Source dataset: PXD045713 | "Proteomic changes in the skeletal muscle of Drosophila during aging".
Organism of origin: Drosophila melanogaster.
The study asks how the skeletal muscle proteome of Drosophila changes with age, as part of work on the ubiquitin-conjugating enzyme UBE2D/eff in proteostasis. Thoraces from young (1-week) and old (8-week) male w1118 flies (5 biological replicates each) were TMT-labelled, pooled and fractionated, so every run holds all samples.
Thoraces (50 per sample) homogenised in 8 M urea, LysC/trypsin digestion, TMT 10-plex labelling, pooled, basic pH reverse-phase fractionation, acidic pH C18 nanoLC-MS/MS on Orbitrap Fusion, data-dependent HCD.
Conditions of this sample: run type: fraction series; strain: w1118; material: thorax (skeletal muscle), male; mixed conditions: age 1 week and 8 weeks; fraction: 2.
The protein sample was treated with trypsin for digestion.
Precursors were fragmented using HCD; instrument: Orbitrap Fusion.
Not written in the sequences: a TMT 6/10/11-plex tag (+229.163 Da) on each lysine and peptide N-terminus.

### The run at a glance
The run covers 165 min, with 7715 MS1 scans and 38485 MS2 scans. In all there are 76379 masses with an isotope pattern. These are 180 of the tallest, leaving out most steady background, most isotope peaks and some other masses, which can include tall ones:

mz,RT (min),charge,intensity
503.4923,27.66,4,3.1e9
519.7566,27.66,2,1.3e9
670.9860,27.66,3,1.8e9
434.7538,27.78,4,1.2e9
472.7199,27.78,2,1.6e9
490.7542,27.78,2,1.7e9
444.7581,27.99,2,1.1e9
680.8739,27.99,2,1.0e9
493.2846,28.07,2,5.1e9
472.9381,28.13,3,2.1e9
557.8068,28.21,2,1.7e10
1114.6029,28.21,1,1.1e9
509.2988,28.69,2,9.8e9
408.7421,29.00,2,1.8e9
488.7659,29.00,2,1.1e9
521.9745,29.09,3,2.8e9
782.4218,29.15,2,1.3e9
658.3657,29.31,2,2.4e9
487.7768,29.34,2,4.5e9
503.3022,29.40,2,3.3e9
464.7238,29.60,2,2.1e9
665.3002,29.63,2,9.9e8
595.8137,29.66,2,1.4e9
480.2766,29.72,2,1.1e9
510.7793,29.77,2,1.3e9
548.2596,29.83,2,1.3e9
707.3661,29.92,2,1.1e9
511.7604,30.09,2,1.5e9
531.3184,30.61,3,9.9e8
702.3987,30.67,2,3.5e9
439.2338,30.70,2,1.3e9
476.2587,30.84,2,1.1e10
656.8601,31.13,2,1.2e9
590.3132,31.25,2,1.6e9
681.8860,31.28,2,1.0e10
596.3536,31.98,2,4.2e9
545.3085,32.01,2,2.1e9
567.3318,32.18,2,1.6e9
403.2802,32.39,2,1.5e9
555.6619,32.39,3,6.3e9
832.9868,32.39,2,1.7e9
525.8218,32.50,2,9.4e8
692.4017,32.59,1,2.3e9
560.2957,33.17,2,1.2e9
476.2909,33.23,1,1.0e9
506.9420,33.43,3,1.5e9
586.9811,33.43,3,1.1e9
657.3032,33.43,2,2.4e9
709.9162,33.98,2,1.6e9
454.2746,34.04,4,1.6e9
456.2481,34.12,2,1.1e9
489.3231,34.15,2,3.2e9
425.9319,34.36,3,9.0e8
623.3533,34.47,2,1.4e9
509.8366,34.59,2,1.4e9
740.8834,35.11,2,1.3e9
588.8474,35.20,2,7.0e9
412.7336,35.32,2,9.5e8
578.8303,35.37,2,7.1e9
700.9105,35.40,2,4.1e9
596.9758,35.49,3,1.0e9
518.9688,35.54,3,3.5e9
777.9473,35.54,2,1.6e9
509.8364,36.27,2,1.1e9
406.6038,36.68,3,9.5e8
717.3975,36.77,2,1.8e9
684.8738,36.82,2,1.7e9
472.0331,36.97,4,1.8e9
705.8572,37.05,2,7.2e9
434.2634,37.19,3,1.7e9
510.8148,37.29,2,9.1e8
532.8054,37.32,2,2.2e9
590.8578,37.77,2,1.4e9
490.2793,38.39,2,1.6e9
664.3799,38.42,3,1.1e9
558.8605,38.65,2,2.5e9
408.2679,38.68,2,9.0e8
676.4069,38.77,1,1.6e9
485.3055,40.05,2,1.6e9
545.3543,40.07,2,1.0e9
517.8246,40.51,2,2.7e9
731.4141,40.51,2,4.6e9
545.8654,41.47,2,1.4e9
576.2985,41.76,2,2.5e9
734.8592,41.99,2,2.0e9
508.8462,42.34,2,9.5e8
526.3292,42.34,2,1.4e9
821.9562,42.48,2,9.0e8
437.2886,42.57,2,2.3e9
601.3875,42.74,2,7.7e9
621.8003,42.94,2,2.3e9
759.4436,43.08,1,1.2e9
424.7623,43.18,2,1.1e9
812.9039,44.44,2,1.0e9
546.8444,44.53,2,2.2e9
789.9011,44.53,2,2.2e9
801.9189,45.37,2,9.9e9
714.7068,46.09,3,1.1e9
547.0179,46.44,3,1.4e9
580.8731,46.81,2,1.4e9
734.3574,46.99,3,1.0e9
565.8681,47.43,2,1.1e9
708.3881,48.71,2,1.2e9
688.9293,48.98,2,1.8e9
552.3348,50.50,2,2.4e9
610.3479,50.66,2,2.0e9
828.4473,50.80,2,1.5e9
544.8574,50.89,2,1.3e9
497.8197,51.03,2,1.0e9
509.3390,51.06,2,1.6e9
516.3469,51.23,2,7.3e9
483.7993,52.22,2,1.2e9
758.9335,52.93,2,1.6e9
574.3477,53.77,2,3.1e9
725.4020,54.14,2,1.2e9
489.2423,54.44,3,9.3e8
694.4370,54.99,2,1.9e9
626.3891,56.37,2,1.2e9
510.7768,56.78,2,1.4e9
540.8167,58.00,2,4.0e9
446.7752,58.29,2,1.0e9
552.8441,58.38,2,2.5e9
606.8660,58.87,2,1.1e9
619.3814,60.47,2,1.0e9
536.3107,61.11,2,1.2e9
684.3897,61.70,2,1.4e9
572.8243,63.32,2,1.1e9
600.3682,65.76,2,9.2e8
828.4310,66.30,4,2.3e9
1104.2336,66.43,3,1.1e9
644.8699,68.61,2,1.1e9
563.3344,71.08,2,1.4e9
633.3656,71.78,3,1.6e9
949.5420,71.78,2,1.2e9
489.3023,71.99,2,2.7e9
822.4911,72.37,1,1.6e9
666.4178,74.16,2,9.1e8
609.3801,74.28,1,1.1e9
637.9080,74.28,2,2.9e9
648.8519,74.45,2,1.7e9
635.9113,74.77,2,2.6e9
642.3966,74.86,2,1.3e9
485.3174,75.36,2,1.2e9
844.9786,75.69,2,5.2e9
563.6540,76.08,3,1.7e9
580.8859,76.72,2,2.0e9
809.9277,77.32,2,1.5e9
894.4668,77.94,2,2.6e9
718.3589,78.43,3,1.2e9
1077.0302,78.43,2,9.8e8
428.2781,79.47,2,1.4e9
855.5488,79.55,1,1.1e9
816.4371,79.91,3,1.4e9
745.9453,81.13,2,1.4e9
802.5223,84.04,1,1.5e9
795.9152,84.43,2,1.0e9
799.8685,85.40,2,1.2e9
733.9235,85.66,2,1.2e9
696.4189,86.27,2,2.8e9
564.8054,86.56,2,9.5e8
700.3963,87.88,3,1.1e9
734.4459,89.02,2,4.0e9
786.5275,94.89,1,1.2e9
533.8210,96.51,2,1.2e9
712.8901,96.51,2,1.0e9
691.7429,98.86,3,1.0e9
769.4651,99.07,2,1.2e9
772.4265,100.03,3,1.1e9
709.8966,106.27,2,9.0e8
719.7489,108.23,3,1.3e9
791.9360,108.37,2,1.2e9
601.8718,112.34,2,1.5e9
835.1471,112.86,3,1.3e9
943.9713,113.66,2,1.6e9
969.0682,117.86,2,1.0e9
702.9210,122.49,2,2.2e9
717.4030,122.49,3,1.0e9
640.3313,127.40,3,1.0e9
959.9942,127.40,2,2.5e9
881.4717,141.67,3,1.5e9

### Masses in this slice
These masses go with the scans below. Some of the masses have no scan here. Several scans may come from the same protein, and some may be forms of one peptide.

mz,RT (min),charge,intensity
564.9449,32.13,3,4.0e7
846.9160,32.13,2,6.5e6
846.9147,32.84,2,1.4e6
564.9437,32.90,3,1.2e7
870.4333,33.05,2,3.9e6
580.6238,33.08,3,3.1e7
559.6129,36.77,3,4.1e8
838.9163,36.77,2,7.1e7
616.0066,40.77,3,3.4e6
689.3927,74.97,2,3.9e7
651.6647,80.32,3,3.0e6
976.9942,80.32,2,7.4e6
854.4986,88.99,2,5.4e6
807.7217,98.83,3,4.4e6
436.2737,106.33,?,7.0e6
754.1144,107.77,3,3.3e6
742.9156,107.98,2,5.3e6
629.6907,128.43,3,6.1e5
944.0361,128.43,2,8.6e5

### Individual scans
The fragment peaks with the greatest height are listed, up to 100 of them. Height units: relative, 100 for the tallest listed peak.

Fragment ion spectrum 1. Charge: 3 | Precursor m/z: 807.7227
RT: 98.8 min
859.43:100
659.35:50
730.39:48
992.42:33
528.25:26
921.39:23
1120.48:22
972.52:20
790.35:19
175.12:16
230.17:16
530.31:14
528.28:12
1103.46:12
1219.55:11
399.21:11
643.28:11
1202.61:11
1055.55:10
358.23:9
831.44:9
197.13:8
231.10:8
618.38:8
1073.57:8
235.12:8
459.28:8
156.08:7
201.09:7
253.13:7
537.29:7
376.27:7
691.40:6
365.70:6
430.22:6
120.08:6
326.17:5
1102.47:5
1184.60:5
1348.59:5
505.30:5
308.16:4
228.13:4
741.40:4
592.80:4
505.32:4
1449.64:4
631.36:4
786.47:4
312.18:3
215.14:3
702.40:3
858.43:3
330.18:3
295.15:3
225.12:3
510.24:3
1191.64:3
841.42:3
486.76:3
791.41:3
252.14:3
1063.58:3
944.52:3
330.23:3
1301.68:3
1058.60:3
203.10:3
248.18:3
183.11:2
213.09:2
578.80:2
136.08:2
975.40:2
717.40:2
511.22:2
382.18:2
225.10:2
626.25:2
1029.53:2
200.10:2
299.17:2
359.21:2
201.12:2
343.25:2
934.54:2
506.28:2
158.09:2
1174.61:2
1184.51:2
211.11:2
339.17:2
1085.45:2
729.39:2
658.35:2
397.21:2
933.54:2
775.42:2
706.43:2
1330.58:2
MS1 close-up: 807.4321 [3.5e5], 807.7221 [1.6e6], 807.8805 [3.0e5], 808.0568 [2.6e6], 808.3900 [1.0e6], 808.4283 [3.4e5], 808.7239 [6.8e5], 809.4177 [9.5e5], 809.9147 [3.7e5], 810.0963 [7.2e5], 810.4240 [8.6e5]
Proposed sequence: QTAEAELTEVQAMFDESHR
Conf.: 99%
Source protein: Myosin heavy chain-like, isoform B (Mhcl, Q8INC3)
Annotation: immonium F (120.08) | y1-NH3+ (158.09) | y1+ (175.12) | internal LT-H2O (197.13) | internal QA (200.10) | internal AE (201.09) | internal TE-CO (203.10) | internal TE-H2O (213.09) | internal LT (215.14) | internal SH (225.10) | internal VQ (228.13) | intact tag (230.17) | internal TE (231.10) | y2-NH3+ (295.15) | internal VQA (299.17) | y2+ (312.18) | a1+ (330.23) | b1+ (358.23) | y3-NH3+ (382.18) | y3+ (399.21) | b2+ (459.28) | y4-H2O+ (510.24) | y4-NH3+ (511.22) | y4+ (528.25) | b3+ (530.31) | y5-NH3+ (626.25) | a4+ (631.36) | y5+ (643.28) | b4+ (659.35) | a5+ (702.40) | b5+ (730.39) | y6+ (790.35) | a6+ (831.44) | b6-H2O+ (841.42) | b6+ (859.43) | y7+ (921.39) | a7+ (944.52) | b7+ (972.52) | y8-NH3+ (975.40) | y8+ (992.42) | b8-H2O+ (1055.55) | b8+ (1073.57) | y9-H2O+ (1102.47) | y9-NH3+ (1103.46) | y9+ (1120.48) | a9+ (1174.61) | b9-H2O+ (1184.60) | b9+ (1202.61) | y10+ (1219.55) | b10+ (1301.68) | y11-H2O+ (1330.58) | y11+ (1348.59) | y12+ (1449.64)

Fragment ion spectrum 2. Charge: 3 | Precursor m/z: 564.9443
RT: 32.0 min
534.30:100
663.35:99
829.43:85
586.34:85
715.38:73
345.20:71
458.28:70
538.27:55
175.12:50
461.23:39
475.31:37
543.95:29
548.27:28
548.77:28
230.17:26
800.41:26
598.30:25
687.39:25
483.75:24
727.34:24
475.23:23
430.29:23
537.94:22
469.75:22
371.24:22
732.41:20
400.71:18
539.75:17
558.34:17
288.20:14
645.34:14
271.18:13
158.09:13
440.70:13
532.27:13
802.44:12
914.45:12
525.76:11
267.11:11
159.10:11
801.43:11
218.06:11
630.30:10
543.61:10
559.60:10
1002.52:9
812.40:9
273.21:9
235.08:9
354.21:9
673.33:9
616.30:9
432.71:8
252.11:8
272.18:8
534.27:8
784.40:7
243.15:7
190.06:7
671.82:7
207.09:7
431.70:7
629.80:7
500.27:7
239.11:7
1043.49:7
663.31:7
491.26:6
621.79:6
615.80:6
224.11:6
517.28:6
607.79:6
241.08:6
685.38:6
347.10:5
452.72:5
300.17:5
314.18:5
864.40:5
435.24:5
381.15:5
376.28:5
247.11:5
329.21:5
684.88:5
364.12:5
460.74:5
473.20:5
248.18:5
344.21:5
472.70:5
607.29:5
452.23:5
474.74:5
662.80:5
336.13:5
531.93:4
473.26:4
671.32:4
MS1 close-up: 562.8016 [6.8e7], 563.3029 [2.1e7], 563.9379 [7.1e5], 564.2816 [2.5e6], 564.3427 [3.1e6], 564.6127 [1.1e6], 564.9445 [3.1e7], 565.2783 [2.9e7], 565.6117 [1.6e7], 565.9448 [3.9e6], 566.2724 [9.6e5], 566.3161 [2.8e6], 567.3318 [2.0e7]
Proposed sequence: DLQENHEYM[Oxidation]IR
Conf.: 99%
Source protein: Titin (sls, Q9I7U4)
Annotation: y1-NH3+ (158.09) | y1+ (175.12) | internal NH-CO (224.11) | intact tag (230.17) | internal HE-CO (239.11) | internal NH (252.11) | internal HE (267.11) | y2-NH3+ (271.18) | y2+ (288.20) | b1+ (345.20) | y3-CH4SO+ (371.24) | internal ENH (381.15) | y6-CH4SO++ (400.71) | a2+ (430.29) | y6++ (432.71) | y3+ (435.24) | b2+ (458.28) | b6-H2O++ (474.74) | b6-NH3++ (475.23) | b6++ (483.75) | y4-CH4SO+ (534.30) | b7-NH3++ (539.75) | precursor-CH4SO+++ (543.61) | b7++ (548.27) | b7++ M+1 (548.77) | a3+ (558.34) | b3+ (586.34) | y4+ (598.30) | b8++ (629.80) | b8++ M+1 (630.30) | y5-CH4SO+ (663.35) | a4+ (687.39) | b4+ (715.38) | y5+ (727.34) | y6-CH4SO+ (800.41) | a5+ (801.43) | b5-NH3+ (812.40) | b5+ (829.43) | y6+ (864.40) | y7-CH4SO+ (914.45) | y8-CH4SO+ (1043.49)

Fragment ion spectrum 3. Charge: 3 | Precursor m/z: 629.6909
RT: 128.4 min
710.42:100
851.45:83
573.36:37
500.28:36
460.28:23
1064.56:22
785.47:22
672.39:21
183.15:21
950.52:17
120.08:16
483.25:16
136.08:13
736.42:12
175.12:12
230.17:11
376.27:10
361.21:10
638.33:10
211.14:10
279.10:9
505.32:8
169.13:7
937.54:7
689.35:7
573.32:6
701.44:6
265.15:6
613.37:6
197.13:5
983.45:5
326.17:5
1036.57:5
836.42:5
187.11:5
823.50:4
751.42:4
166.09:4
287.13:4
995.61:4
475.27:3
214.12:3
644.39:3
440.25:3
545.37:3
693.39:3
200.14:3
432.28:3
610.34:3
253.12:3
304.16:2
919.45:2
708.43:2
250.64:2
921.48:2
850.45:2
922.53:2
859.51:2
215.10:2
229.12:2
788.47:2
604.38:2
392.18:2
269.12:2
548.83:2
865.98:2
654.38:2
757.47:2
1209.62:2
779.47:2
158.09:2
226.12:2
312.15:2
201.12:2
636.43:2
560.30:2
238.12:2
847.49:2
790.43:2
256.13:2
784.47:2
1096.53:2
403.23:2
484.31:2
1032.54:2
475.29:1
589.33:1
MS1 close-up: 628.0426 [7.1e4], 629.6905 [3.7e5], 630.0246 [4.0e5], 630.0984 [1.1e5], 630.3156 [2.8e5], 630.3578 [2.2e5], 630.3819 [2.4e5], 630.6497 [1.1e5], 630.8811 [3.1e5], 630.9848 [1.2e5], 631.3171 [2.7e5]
Proposed sequence: MVLYDVNIPIPVER
Conf.: 99%
Source protein: DENN domain-containing protein Crag (Crag, Q9W3D3)
Annotation: immonium Y (136.08) | y1-NH3+ (158.09) | internal PV-CO (169.13) | y1+ (175.12) | internal IP-CO (183.15) | internal DV-CO (187.11) | internal PV (197.13) | internal VE-CO (201.12) | internal IP (211.14) | internal VN (214.12) | internal DV (215.10) | internal VE (229.12) | intact tag (230.17) | y4++ (250.64) | internal YD (279.10) | y2-NH3+ (287.13) | y2+ (304.16) | internal PVE (326.17) | b1+ (361.21) | internal LYD (392.18) | y3+ (403.23) | a2+ (432.28) | b2+ (460.28) | y4-NH3+ (483.25) | y4+ (500.28) | a3+ (545.37) | b3+ (573.36) | y5+ (613.37) | y6-NH3+ (693.39) | a4+ (708.43) | y6+ (710.42) | b4+ (736.42) | y7+ (823.50) | b5+ (851.45) | a6+ (922.53) | y8+ (937.54) | b6+ (950.52) | a7+ (1036.57) | b7+ (1064.56)

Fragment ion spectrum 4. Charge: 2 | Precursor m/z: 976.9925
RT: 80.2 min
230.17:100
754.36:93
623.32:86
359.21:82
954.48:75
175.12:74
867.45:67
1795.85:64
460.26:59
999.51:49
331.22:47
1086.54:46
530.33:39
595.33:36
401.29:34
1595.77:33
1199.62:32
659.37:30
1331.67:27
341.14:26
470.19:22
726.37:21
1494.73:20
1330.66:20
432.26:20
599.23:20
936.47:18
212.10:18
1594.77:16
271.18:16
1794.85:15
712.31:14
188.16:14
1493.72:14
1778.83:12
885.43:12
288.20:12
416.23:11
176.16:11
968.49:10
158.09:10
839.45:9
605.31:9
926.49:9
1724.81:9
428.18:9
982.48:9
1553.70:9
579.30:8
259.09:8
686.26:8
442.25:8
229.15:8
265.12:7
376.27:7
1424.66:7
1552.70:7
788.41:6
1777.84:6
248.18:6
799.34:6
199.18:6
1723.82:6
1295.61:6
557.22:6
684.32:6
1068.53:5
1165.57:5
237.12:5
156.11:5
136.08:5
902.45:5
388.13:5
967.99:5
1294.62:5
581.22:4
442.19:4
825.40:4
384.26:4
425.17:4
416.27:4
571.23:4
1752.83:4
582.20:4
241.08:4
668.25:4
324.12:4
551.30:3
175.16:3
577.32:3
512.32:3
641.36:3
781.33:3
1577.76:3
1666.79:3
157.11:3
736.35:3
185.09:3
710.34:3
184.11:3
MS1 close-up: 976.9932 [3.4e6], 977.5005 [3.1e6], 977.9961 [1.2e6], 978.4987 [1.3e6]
Proposed sequence: ETYMLSPNEEELIR
Conf.: 99%
Source protein: RH26533p (Dmel\CG31769, Q8SZK5)
Annotation: immonium Y (136.08) | y1-H2O+ (157.11) | y1-NH3+ (158.09) | y1+ (175.12) | internal PN-CO (184.11) | internal SP (185.09) | internal PN (212.10) | intact tag (230.17) | internal TY-CO (237.12) | internal EE-H2O (241.08) | internal EE (259.09) | internal TY (265.12) | y2-NH3+ (271.18) | y2+ (288.20) | a1+ (331.22) | internal PNE (341.14) | b1+ (359.21) | y3-NH3+ (384.26) | internal EEE (388.13) | y3+ (401.29) | internal SPNE (428.18) | a2+ (432.26) | b2-H2O+ (442.25) | b2+ (460.26) | internal PNEE (470.19) | y4-H2O+ (512.32) | y4+ (530.33) | a3+ (595.33) | internal PNEEE (599.23) | b3-H2O+ (605.31) | b3+ (623.32) | y5-H2O+ (641.36) | y5+ (659.37) | internal PNEEEL (712.31) | a4+ (726.37) | b4-H2O+ (736.35) | b4+ (754.36) | y6+ (788.41) | a5+ (839.45) | b5+ (867.45) | y7-NH3+ (885.43) | y7+ (902.45) | a6+ (926.49) | b6-H2O+ (936.47) | b6+ (954.48) | precursor-H2O++ (967.99) | precursor-H2O++ M+1 (968.49) | y8-NH3+ (982.48) | y8+ (999.51) | y9-H2O+ (1068.53) | y9+ (1086.54) | b8+ (1165.57) | y10+ (1199.62) | b9+ (1294.62) | b9+ M+1 (1295.61) | y11+ (1330.66) | y11+ M+1 (1331.67) | y12+ (1493.72) | y12+ M+1 (1494.73) | b11+ (1552.70) | b11+ M+1 (1553.70) | y13-NH3+ (1577.76) | y13+ (1594.77)

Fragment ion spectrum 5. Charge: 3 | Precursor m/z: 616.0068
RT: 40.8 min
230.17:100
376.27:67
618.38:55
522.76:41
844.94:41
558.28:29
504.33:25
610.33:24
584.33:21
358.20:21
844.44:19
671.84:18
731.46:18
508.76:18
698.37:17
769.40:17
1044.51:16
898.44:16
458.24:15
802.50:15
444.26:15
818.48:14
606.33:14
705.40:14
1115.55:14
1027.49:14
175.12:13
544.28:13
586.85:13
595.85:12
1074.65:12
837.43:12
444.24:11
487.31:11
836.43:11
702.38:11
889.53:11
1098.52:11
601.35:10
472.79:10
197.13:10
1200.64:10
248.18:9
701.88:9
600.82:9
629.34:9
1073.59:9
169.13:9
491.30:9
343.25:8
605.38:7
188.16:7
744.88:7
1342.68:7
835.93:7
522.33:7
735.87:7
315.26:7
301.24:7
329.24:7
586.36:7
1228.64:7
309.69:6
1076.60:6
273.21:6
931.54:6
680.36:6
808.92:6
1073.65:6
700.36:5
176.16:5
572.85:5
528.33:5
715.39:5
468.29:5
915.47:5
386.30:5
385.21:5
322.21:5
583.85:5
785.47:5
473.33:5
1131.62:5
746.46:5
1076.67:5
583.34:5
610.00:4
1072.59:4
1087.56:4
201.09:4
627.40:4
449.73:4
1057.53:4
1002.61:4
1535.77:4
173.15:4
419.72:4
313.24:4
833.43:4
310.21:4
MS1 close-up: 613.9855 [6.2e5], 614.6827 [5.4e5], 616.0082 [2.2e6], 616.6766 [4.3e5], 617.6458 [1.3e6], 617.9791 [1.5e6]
Proposed sequence: VDRDAEEALNQK
Conf.: 99%
Source protein: Myosin heavy chain-like, isoform B (Mhcl, Q8INC3)
Annotation: internal AE (201.09) | intact tag (230.17) | a1+ (301.24) | y3++ (309.69) | b1+ (329.24) | b4++ (358.20) | y1+ (376.27) | b5-NH3++ (385.21) | b2+ (444.26) | b6-NH3++ (449.73) | b6++ (458.24) | y2-NH3+ (487.31) | y2+ (504.33) | b7++ (522.76) | b8++ (558.28) | b3-NH3+ (583.34) | y3-NH3+ (601.35) | precursor-H2O+++ (610.00) | precursor-NH3+++ (610.33) | y3+ (618.38) | b10++ (671.84) | b4-NH3+ (698.37) | y10++ (701.88) | y10++ M+1 (702.38) | b4+ (715.39) | y4+ (731.46) | b11++ (735.87) | b5-NH3+ (769.40) | y5-NH3+ (785.47) | y5+ (802.50) | b6-NH3+ (898.44) | b6+ (915.47) | y6+ (931.54) | b7-NH3+ (1027.49) | b7+ (1044.51) | a8+ (1087.56) | b8-NH3+ (1098.52) | b8+ (1115.55) | y8+ (1131.62) | a9+ (1200.64) | b9+ (1228.64) | b10+ (1342.68)

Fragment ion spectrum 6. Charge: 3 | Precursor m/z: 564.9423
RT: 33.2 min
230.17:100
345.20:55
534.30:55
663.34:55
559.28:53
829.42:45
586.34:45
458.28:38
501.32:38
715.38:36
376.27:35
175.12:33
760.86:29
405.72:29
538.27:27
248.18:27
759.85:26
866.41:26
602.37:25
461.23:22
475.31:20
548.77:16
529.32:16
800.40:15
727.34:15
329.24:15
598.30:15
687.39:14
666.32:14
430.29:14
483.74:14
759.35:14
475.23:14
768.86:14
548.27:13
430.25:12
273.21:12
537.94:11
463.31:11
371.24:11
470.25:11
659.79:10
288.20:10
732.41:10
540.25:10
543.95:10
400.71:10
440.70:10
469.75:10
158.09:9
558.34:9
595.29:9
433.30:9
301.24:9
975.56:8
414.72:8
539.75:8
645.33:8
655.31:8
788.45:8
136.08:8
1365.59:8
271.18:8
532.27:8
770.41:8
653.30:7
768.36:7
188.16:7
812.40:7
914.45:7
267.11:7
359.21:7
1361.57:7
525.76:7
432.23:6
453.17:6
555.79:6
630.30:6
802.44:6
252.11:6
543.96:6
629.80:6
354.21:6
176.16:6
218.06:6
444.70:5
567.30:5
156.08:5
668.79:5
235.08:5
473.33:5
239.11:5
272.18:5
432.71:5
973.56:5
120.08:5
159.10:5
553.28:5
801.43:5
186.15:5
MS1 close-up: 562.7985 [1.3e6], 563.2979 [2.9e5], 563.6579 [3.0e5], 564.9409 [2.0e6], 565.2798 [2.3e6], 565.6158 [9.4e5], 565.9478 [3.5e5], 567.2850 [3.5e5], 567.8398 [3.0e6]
Same precursor as scan 2. Shared peaks include that scan's b6++, b7++, b8++, y1+, y2+, y4+, y5+ and y6++.
Proposed sequence: DLQENHEYM[Oxidation]IR
Conf.: 99%
Source protein: Titin (sls, Q9I7U4)
Annotation: immonium Y (136.08) | y1-NH3+ (158.09) | y1+ (175.12) | intact tag (230.17) | y2-NH3+ (271.18) | y2+ (288.20) | b1+ (345.20) | y3-CH4SO+ (371.24) | y6-CH4SO++ (400.71) | a2+ (430.29) | y6++ (432.71) | b2+ (458.28) | b6-NH3++ (475.23) | b6++ (483.74) | y4-CH4SO+ (534.30) | b7-NH3++ (539.75) | b7-NH3++ M+1 (540.25) | b7++ (548.27) | b7++ M+1 (548.77) | a3+ (558.34) | b3+ (586.34) | y4+ (598.30) | b8++ (629.80) | b8++ M+1 (630.30) | y5-CH4SO+ (663.34) | a4+ (687.39) | b4+ (715.38) | y5+ (727.34) | b10++ (759.85) | y6-CH4SO+ (800.40) | a5+ (801.43) | b5-NH3+ (812.40) | b5+ (829.42) | y7-CH4SO+ (914.45)

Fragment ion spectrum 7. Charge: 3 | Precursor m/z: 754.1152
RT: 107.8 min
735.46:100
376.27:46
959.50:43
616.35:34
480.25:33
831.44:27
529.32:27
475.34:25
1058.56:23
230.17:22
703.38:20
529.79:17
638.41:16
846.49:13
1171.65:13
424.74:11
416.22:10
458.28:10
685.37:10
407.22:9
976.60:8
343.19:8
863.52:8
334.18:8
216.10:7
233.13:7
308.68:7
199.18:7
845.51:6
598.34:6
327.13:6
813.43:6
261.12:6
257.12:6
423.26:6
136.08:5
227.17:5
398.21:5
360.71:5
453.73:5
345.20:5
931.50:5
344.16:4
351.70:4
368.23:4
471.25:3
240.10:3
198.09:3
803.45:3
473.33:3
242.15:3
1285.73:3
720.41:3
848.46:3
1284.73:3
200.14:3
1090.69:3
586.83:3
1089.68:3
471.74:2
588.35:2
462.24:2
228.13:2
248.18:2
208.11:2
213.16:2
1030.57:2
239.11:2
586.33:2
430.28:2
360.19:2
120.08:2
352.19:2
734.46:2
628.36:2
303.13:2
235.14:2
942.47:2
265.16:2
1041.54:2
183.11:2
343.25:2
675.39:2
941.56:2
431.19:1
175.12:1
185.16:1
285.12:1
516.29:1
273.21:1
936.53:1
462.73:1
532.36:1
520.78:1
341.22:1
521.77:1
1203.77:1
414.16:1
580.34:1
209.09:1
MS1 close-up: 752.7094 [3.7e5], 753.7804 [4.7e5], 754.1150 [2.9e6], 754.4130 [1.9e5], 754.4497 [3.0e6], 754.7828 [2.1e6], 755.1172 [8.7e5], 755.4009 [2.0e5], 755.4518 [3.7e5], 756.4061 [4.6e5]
Proposed sequence: DIASSQQVLILQPYVK
Conf.: 99%
Source protein: RE67480p (CG5116, Q8SYD1)
Annotation: immonium Y (136.08) | internal VL-CO (185.16) | internal SQ-H2O (198.09) | internal LI-CO (199.18) | internal QV-CO (200.14) | internal VL (213.16) | internal SQ (216.10) | internal LI (227.17) | internal QV (228.13) | intact tag (230.17) | internal PY-CO (233.13) | internal LQ (242.15) | internal QQ (257.12) | internal PY (261.12) | internal SSQ-H2O (285.12) | internal SSQ (303.13) | internal QVL (341.22) | internal SQQ (344.16) | b1+ (345.20) | internal PYV (360.19) | y4++ (368.23) | y1+ (376.27) | a2+ (430.28) | internal SSQQ (431.19) | b2+ (458.28) | y2+ (475.34) | b3+ (529.32) | a4+ (588.35) | b4-H2O+ (598.34) | b4+ (616.35) | y3+ (638.41) | a5+ (675.39) | b5-H2O+ (685.37) | b5+ (703.38) | y4+ (735.46) | a6+ (803.45) | b6-H2O+ (813.43) | b6+ (831.44) | y5-NH3+ (846.49) | y5+ (863.52) | a7+ (931.50) | b7-NH3+ (942.47) | b7+ (959.50) | y6+ (976.60) | a8+ (1030.57) | b8-NH3+ (1041.54) | b8+ (1058.56) | y7+ (1089.68) | y7+ M+1 (1090.69) | b9+ (1171.65) | b10+ (1284.73) | b10+ M+1 (1285.73)

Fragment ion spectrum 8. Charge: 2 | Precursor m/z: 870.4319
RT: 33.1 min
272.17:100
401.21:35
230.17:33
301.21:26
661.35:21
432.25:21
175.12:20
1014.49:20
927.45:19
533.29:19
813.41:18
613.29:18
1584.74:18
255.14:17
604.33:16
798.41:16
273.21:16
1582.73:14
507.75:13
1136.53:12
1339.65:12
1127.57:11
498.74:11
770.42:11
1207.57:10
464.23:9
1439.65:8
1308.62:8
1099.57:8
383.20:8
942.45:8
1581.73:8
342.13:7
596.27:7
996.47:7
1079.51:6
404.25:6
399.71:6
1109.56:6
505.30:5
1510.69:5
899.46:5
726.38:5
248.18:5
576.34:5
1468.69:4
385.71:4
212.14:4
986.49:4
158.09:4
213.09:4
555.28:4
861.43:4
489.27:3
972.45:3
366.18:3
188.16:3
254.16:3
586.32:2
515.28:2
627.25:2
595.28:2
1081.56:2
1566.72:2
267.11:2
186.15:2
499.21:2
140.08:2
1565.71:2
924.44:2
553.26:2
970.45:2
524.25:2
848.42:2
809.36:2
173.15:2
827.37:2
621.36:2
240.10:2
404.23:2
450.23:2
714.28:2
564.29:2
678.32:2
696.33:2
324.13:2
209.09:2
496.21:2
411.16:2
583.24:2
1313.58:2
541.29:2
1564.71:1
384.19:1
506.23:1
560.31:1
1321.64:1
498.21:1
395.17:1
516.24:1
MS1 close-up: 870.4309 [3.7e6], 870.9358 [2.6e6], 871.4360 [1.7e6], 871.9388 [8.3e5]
Proposed sequence: AMTAGHESLPDEPR
Conf.: 99%
Source protein: Titin (sls, Q9I7U4)
Annotation: y1-NH3+ (158.09) | y1+ (175.12) | internal PD (213.09) | intact tag (230.17) | y2-H2O+ (254.16) | y2-NH3+ (255.14) | internal HE (267.11) | y2+ (272.17) | a1+ (273.21) | b1+ (301.21) | internal GHE (324.13) | internal PDE (342.13) | y3-H2O+ (383.20) | y3-NH3+ (384.19) | internal AGHE (395.17) | y3+ (401.21) | a2+ (404.25) | internal GHES (411.16) | b2+ (432.25) | b7++ (464.23) | b8-H2O++ (498.74) | y4-NH3+ (499.21) | a3+ (505.30) | b8++ (507.75) | b3-H2O+ (515.28) | y4+ (516.24) | b3+ (533.29) | b9-H2O++ (555.28) | b9++ (564.29) | a4+ (576.34) | b4-H2O+ (586.32) | y5-H2O+ (595.28) | y5-NH3+ (596.27) | b4+ (604.33) | y5+ (613.29) | b5+ (661.35) | y6+ (726.38) | a6+ (770.42) | b6+ (798.41) | y7+ (813.41) | precursor-H2O++ (861.43) | a7+ (899.46) | y8-H2O+ (924.44) | b7+ (927.45) | y8+ (942.45) | a8+ (986.49) | b8-H2O+ (996.47) | b8+ (1014.49) | y9+ (1079.51) | a9+ (1099.57) | b9-H2O+ (1109.56) | b9+ (1127.57) | y10+ (1136.53) | y11+ (1207.57) | y12+ (1308.62) | b11-H2O+ (1321.64) | b11+ (1339.65) | y13+ (1439.65) | b12+ (1468.69)

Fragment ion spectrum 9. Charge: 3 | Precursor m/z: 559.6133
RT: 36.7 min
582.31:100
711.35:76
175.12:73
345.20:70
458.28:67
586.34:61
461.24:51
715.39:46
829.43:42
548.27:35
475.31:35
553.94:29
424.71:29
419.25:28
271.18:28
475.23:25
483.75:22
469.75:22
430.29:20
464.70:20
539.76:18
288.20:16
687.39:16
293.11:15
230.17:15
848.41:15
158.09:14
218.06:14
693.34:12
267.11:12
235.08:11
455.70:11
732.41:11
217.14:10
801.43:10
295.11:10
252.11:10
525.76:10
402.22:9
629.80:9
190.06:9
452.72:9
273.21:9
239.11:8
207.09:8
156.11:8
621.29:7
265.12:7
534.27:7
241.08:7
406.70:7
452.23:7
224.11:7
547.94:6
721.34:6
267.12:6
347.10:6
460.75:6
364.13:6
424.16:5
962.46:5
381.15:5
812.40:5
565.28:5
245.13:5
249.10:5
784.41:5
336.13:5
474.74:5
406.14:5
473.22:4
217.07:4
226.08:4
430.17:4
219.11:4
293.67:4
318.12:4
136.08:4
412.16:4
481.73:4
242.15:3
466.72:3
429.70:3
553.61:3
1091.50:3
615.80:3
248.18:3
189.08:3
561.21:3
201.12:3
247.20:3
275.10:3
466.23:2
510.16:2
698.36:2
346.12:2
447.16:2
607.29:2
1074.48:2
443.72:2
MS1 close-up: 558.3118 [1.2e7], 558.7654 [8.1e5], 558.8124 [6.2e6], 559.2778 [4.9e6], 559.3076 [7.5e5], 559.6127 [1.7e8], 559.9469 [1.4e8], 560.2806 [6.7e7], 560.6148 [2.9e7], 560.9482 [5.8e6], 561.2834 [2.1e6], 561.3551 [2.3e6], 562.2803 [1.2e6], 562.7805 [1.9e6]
Against scan 6, this peptide measures about 15.99 Da lighter. Shared peaks include scan 6's b3+, b4+, b5+, b6++, b7++, b8++, y1+ and y2+. Moved by the same mass, divided by the ion's charge: that scan's y4+ to 582.31, y5+ to 711.35, y6++ to 424.71.
Proposed sequence: DLQENHEYMIR
Conf.: 99%
Source protein: Titin (sls, Q9I7U4)
Annotation: immonium Y (136.08) | y1-NH3+ (158.09) | y1+ (175.12) | internal MI-CO (217.14) | internal NH-CO (224.11) | intact tag (230.17) | internal HE-CO (239.11) | internal LQ (242.15) | internal MI (245.13) | internal HE-H2O (249.10) | internal NH (252.11) | internal EY-CO (265.12) | internal HE (267.11) | internal YM-CO (267.12) | y2-NH3+ (271.18) | internal EY-H2O (275.10) | y2+ (288.20) | internal EY (293.11) | internal YM (295.11) | b1+ (345.20) | internal ENH (381.15) | y3-NH3+ (402.22) | internal EYM-H2O (406.14) | internal HEY-H2O (412.16) | y3+ (419.25) | internal EYM (424.16) | y6++ (424.71) | internal HEY (430.17) | a2+ (430.29) | b2+ (458.28) | y7-NH3++ (473.22) | b6-H2O++ (474.74) | b6-NH3++ (475.23) | y7++ (481.73) | b6++ (483.75) | b7-NH3++ (539.76) | b7++ (548.27) | precursor-H2O+++ (553.61) | precursor-NH3+++ (553.94) | internal HEYM (561.21) | y4-NH3+ (565.28) | y4+ (582.31) | b3+ (586.34) | b8-NH3++ (621.29) | b8++ (629.80) | a4+ (687.39) | y5-H2O+ (693.34) | b4-NH3+ (698.36) | y5+ (711.35) | b4+ (715.39) | a5+ (801.43) | b5-NH3+ (812.40) | b5+ (829.43) | y6+ (848.41) | y7+ (962.46) | y8-NH3+ (1074.48) | y8+ (1091.50)

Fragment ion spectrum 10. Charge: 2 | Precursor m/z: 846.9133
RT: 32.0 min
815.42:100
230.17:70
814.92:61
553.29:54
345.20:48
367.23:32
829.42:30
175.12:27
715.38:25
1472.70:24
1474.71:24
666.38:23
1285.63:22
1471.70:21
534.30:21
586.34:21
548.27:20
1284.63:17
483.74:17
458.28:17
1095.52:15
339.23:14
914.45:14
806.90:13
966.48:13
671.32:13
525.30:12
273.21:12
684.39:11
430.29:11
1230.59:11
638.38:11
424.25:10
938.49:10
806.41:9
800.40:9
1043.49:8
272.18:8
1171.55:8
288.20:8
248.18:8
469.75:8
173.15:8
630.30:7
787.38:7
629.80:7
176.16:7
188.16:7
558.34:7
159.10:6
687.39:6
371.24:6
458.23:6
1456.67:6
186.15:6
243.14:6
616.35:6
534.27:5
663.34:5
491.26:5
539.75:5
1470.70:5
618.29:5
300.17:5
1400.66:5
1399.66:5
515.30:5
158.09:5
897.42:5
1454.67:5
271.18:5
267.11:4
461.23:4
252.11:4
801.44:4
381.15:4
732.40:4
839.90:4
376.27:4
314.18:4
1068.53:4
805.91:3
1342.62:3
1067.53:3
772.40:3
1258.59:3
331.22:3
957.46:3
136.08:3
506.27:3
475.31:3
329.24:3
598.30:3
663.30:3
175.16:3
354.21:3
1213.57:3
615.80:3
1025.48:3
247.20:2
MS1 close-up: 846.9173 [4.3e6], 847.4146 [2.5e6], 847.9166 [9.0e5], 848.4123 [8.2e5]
The same neutral mass as scan 2, in a different charge state and at about the same time. Shared peaks include that scan's b4+, b5+, b6++, b7++, b8++, y1+, y2+ and y4+.
Proposed sequence: DLQENHEYM[Oxidation]IR
Conf.: 99%
Source protein: Titin (sls, Q9I7U4)
Annotation: immonium Y (136.08) | y1-NH3+ (158.09) | y1+ (175.12) | intact tag (230.17) | y2-NH3+ (271.18) | y2+ (288.20) | b1+ (345.20) | y3-CH4SO+ (371.24) | internal ENH (381.15) | a2+ (430.29) | b2+ (458.28) | b6++ (483.74) | y4-CH4SO+ (534.30) | b7-NH3++ (539.75) | b7++ (548.27) | a3+ (558.34) | b3+ (586.34) | y4+ (598.30) | b8++ (629.80) | b8++ M+1 (630.30) | y5-CH4SO+ (663.34) | a4+ (687.39) | b4+ (715.38) | y6-CH4SO+ (800.40) | precursor-CH4SO++ (814.92) | precursor-CH4SO++ M+1 (815.42) | b5+ (829.42) | y7-CH4SO+ (914.45) | a6+ (938.49) | b6+ (966.48) | y8-CH4SO+ (1043.49) | a7+ (1067.53) | a7+ M+1 (1068.53) | b7+ (1095.52) | y9-CH4SO+ (1171.55) | a8+ (1230.59) | b8+ (1258.59) | y10-CH4SO+ (1284.63) | y10-CH4SO+ M+1 (1285.63)

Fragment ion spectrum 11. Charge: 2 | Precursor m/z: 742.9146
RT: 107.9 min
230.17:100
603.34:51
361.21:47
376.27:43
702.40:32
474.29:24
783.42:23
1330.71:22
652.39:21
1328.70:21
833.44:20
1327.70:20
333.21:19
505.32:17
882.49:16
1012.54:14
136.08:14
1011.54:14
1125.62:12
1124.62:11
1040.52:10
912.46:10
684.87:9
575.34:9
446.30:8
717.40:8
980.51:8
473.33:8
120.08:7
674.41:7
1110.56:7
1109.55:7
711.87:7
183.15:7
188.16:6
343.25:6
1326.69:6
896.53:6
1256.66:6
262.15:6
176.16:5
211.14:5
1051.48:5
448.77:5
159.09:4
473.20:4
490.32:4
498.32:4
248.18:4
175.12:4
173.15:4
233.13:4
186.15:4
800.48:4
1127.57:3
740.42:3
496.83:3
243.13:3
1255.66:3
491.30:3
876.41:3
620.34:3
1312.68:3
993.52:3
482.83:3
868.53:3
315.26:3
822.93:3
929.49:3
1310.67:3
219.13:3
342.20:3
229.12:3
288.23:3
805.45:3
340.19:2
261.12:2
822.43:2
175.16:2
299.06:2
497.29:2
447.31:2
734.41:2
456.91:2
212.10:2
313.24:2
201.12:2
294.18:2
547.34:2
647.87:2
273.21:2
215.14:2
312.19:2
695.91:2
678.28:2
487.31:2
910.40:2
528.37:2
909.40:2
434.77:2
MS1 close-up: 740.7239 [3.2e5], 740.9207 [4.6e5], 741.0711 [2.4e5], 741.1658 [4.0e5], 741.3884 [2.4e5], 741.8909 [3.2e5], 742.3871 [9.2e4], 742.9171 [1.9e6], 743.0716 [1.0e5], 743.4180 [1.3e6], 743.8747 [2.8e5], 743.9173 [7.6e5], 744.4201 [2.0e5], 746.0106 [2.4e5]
Proposed sequence: MIEVMFEK
Conf.: 99%
Source protein: Actin-related protein 2 (Arp2, P45888)
Annotation: immonium F (120.08) | internal EV-CO (201.12) | internal IE-CO (215.14) | internal EV (229.12) | intact tag (230.17) | internal IE (243.13) | a1+ (333.21) | internal IEV (342.20) | b1+ (361.21) | y1+ (376.27) | a2+ (446.30) | b2+ (474.29) | y2-H2O+ (487.31) | y2+ (505.32) | a3+ (575.34) | b3+ (603.34) | y3+ (652.39) | a4+ (674.41) | b4+ (702.40) | y4+ (783.42) | a5+ (805.45) | b5+ (833.44) | y5+ (882.49) | b6+ (980.51) | y6-H2O+ (993.52) | y6+ (1011.54) | y6+ M+1 (1012.54) | b7+ (1109.55) | b7+ M+1 (1110.56) | y7+ (1124.62) | y7+ M+1 (1125.62)

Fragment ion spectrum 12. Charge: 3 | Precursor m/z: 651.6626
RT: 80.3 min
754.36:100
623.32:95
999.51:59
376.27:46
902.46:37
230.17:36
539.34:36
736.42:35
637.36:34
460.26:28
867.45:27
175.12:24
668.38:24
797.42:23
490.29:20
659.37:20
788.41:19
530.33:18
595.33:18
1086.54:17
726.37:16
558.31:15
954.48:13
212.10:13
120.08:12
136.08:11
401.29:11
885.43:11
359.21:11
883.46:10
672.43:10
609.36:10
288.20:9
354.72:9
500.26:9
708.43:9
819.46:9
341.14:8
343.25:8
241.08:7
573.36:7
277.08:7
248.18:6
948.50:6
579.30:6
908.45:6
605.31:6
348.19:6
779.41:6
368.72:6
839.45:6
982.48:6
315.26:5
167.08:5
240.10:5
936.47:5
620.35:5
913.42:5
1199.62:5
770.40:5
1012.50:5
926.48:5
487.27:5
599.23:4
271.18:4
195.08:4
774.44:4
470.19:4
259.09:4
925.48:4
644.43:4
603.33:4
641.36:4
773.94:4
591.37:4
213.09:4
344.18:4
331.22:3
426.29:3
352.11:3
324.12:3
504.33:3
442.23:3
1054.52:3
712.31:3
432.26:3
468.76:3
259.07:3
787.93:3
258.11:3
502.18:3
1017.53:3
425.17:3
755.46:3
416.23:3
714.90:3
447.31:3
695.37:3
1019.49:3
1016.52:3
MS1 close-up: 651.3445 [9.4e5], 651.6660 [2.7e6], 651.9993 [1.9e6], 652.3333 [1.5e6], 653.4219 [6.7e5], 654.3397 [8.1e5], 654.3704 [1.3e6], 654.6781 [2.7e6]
The same neutral mass as scan 4, in a different charge state and at about the same time. The peaks in common include scan 4's y3+, y4+, y5+, y6+, y7+, y8+, y9+ and y10+.
Proposed sequence: ETYMLSPNEEELIR
Conf.: 99%
Source protein: RH26533p (Dmel\CG31769, Q8SZK5)
Annotation: immonium Y (136.08) | y1+ (175.12) | internal PN (212.10) | intact tag (230.17) | internal EE-H2O (241.08) | internal EE (259.09) | y2-NH3+ (271.18) | y2+ (288.20) | a1+ (331.22) | internal PNE (341.14) | b1+ (359.21) | y3+ (401.29) | a2+ (432.26) | b2+ (460.26) | internal PNEE (470.19) | y8++ (500.26) | internal NEEE (502.18) | y4+ (530.33) | a3+ (595.33) | internal PNEEE (599.23) | b3-H2O+ (605.31) | b3+ (623.32) | y5-H2O+ (641.36) | y5+ (659.37) | internal PNEEEL (712.31) | a4+ (726.37) | b4+ (754.36) | y6-H2O+ (770.40) | y6+ (788.41) | a5+ (839.45) | b5+ (867.45) | y7-NH3+ (885.43) | y7+ (902.46) | a6+ (926.48) | b6-H2O+ (936.47) | b6+ (954.48) | y8-NH3+ (982.48) | y8+ (999.51) | y9+ (1086.54) | y10+ (1199.62)

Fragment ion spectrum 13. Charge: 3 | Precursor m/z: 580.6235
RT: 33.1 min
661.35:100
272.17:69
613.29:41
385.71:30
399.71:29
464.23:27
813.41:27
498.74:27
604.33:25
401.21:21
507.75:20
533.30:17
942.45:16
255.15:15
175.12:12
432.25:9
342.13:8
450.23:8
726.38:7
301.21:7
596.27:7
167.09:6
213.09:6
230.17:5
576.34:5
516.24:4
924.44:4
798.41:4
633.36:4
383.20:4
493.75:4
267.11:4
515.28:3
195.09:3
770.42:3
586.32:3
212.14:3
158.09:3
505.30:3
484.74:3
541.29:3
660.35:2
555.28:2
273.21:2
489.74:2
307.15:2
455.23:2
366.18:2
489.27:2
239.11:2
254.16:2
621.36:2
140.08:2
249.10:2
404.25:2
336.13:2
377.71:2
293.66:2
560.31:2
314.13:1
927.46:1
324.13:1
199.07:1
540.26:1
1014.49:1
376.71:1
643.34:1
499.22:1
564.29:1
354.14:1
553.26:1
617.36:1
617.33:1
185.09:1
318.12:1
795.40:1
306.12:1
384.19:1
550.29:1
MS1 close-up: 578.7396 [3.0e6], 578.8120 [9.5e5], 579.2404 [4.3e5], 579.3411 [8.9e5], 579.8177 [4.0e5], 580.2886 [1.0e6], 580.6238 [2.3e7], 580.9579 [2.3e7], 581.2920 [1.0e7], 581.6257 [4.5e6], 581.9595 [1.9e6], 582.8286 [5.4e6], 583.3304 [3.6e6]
The same neutral mass as scan 8, in a different charge state and at about the same time. Shared peaks include that scan's y1+, y2+, y3+, y4+, y5+, y6+, y7+ and y8+.
Proposed sequence: AMTAGHESLPDEPR
Conf.: 99%
Source protein: Titin (sls, Q9I7U4)
Annotation: y1-NH3+ (158.09) | internal GH-CO (167.09) | y1+ (175.12) | internal PD-CO (185.09) | internal GH (195.09) | internal PD (213.09) | intact tag (230.17) | internal HE-CO (239.11) | internal HE-H2O (249.10) | y2-H2O+ (254.16) | y2-NH3+ (255.15) | internal HE (267.11) | y2+ (272.17) | a1+ (273.21) | b1+ (301.21) | internal GHE-H2O (306.12) | y5++ (307.15) | internal GHE (324.13) | internal HES-H2O (336.13) | internal PDE (342.13) | internal HES (354.14) | y3-H2O+ (383.20) | y3-NH3+ (384.19) | b6++ (399.71) | y3+ (401.21) | a2+ (404.25) | b2+ (432.25) | b7-H2O++ (455.23) | b7++ (464.23) | b8-H2O++ (498.74) | y4-NH3+ (499.22) | a3+ (505.30) | b8++ (507.75) | b3-H2O+ (515.28) | y4+ (516.24) | b3+ (533.30) | y9++ (540.26) | b9-H2O++ (555.28) | b9++ (564.29) | a4+ (576.34) | b4-H2O+ (586.32) | y5-NH3+ (596.27) | b4+ (604.33) | y5+ (613.29) | a5+ (633.36) | b5-H2O+ (643.34) | b5+ (661.35) | y6+ (726.38) | a6+ (770.42) | y7-H2O+ (795.40) | b6+ (798.41) | y7+ (813.41) | y8-H2O+ (924.44) | b7+ (927.46) | y8+ (942.45) | b8+ (1014.49)

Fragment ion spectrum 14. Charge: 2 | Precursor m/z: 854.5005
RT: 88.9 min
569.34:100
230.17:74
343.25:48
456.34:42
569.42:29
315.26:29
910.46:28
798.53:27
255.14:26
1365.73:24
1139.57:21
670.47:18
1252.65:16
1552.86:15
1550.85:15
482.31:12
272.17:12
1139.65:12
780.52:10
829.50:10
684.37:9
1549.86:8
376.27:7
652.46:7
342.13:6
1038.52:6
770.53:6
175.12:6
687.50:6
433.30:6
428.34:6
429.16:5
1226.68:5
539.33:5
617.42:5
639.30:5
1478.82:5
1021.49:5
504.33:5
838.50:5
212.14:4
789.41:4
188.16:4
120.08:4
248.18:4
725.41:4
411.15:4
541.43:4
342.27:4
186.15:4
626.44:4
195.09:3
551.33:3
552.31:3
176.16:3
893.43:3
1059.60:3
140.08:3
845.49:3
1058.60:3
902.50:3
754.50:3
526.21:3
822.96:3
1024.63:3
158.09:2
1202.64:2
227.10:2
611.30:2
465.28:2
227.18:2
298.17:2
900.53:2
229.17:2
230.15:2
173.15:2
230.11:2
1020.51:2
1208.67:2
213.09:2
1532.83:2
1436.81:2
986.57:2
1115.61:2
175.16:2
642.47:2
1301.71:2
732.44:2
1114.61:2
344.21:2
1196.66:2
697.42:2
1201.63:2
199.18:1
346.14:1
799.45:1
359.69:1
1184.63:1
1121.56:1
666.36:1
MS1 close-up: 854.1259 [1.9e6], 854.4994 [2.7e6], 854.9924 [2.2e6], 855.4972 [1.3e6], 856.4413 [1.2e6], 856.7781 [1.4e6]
Proposed sequence: ILLTQPEDSPLPR
Conf.: 90%
Source protein: DENN domain-containing protein Crag (Crag, Q9W3D3)
Annotation: y1-NH3+ (158.09) | y1+ (175.12) | internal LL-CO (199.18) | internal PE (227.10) | internal LL (227.18) | internal TQ (230.11) | intact tag (230.17) | y2-NH3+ (255.14) | y2+ (272.17) | internal SPL (298.17) | a1+ (315.26) | internal PED (342.13) | b1+ (343.25) | a2+ (428.34) | internal PEDS (429.16) | b2+ (456.34) | y4-NH3+ (465.28) | y4+ (482.31) | internal PEDSP (526.21) | a3+ (541.43) | y5-H2O+ (551.33) | y5-NH3+ (552.31) | y5+ (569.34) | b3+ (569.42) | internal PEDSPL (639.30) | a4+ (642.47) | b4-H2O+ (652.46) | y6-H2O+ (666.36) | b4+ (670.47) | y6+ (684.37) | a5+ (770.53) | b5-H2O+ (780.52) | b5+ (798.53) | precursor-H2O++ (845.49) | y8-NH3+ (893.43) | y8+ (910.46) | y9-H2O+ (1020.51) | y9-NH3+ (1021.49) | b7+ (1024.63) | y9+ (1038.52) | y10-H2O+ (1121.56) | y10+ (1139.57) | b8+ (1139.65) | b9-H2O+ (1208.67) | b9+ (1226.68) | y11+ (1252.65) | y12+ (1365.73) | b11+ (1436.81)

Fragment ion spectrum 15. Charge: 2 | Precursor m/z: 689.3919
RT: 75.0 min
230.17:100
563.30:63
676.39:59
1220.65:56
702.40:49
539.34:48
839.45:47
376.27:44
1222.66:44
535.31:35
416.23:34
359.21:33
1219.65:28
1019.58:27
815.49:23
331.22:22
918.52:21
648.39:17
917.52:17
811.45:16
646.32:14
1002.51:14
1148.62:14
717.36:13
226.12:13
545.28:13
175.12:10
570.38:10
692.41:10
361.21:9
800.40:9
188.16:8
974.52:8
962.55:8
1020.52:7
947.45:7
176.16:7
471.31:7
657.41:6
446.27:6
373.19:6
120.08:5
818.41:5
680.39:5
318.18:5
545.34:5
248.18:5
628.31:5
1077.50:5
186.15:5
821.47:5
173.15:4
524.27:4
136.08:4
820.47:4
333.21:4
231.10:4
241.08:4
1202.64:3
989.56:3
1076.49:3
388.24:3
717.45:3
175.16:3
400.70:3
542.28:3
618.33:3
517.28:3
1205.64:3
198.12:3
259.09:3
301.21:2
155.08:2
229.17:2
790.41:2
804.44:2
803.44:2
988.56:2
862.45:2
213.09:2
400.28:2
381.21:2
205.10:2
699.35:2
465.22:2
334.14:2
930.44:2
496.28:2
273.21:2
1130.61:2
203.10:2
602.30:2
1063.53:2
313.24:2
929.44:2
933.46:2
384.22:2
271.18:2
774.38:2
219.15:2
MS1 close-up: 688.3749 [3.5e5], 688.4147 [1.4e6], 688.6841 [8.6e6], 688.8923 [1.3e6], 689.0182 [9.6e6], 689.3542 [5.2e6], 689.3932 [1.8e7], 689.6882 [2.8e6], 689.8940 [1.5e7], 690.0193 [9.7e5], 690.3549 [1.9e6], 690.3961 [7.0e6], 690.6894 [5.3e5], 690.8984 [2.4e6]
Proposed sequence: EGFLYYK
Conf.: 99%
Source protein: Trafficking protein particle complex subunit (Bet5, Q9VA95)
Annotation: immonium F (120.08) | immonium Y (136.08) | internal GF (205.10) | intact tag (230.17) | internal GFL (318.18) | a1+ (331.22) | b1+ (359.21) | y1+ (376.27) | a2+ (388.24) | b2+ (416.23) | a3+ (535.31) | y2+ (539.34) | b3+ (563.30) | a4+ (648.39) | b4+ (676.39) | precursor-H2O++ (680.39) | y3+ (702.40) | a5+ (811.45) | y4+ (815.49) | b5+ (839.45) | y5+ (962.55) | a6+ (974.52) | b6+ (1002.51) | y6+ (1019.58)
Probable co-eluting peptide: ADETATEEAPQFVSALR [z=3] - y1+ (175.12) | y4+ (446.27) | b3+ (545.28) | y5+ (545.34) | b4+ (646.32) | y6+ (692.41) | b5+ (717.36) | b6+ (818.41) | y7+ (820.47) | y8+ (917.52) | b7+ (947.45) | y9+ (988.56) | b8+ (1076.49)

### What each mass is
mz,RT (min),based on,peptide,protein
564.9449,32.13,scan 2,DLQENHEYM[Oxidation]IR,sls
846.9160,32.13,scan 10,DLQENHEYM[Oxidation]IR,sls
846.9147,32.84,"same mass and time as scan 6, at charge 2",DLQENHEYM[Oxidation]IR,sls
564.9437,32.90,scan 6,DLQENHEYM[Oxidation]IR,sls
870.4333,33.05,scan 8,AMTAGHESLPDEPR,sls
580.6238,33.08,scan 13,AMTAGHESLPDEPR,sls
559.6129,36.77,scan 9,DLQENHEYMIR,sls
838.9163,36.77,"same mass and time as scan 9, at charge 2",DLQENHEYMIR,sls
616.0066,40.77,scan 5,VDRDAEEALNQK,Mhcl
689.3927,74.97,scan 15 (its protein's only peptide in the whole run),EGFLYYK,Bet5 (rests on one peptide)
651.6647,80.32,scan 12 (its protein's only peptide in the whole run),ETYMLSPNEEELIR,RH26533p (Q8SZK5) (rests on one peptide)
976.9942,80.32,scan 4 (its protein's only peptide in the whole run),ETYMLSPNEEELIR,RH26533p (Q8SZK5) (rests on one peptide)
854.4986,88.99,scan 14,ILLTQPEDSPLPR,Crag
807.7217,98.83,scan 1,QTAEAELTEVQAMFDESHR,Mhcl
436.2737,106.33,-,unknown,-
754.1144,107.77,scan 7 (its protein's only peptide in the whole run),DIASSQQVLILQPYVK,RE67480p (Q8SYD1) (rests on one peptide)
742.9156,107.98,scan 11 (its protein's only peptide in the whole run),MIEVMFEK,Arp2 (rests on one peptide)
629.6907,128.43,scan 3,MVLYDVNIPIPVER,Crag
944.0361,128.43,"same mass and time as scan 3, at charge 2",MVLYDVNIPIPVER,Crag

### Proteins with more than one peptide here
- Scans 1 and 5: 2 peptides of Myosin heavy chain-like, isoform B (Mhcl, Q8INC3). These scans cover residues 1779-1790 and 1844-1862 of its 2194 residues.
- Scans 2, 6, 8, 9, 10 and 13: 2 peptides of Titin (sls, Q9I7U4). These scans cover residues 18044-18054 and 18075-18088 of its 18141 residues.
- Scans 3 and 14: 2 peptides of DENN domain-containing protein Crag (Crag, Q9W3D3). These scans cover residues 335-348 and 376-388 of its 1671 residues.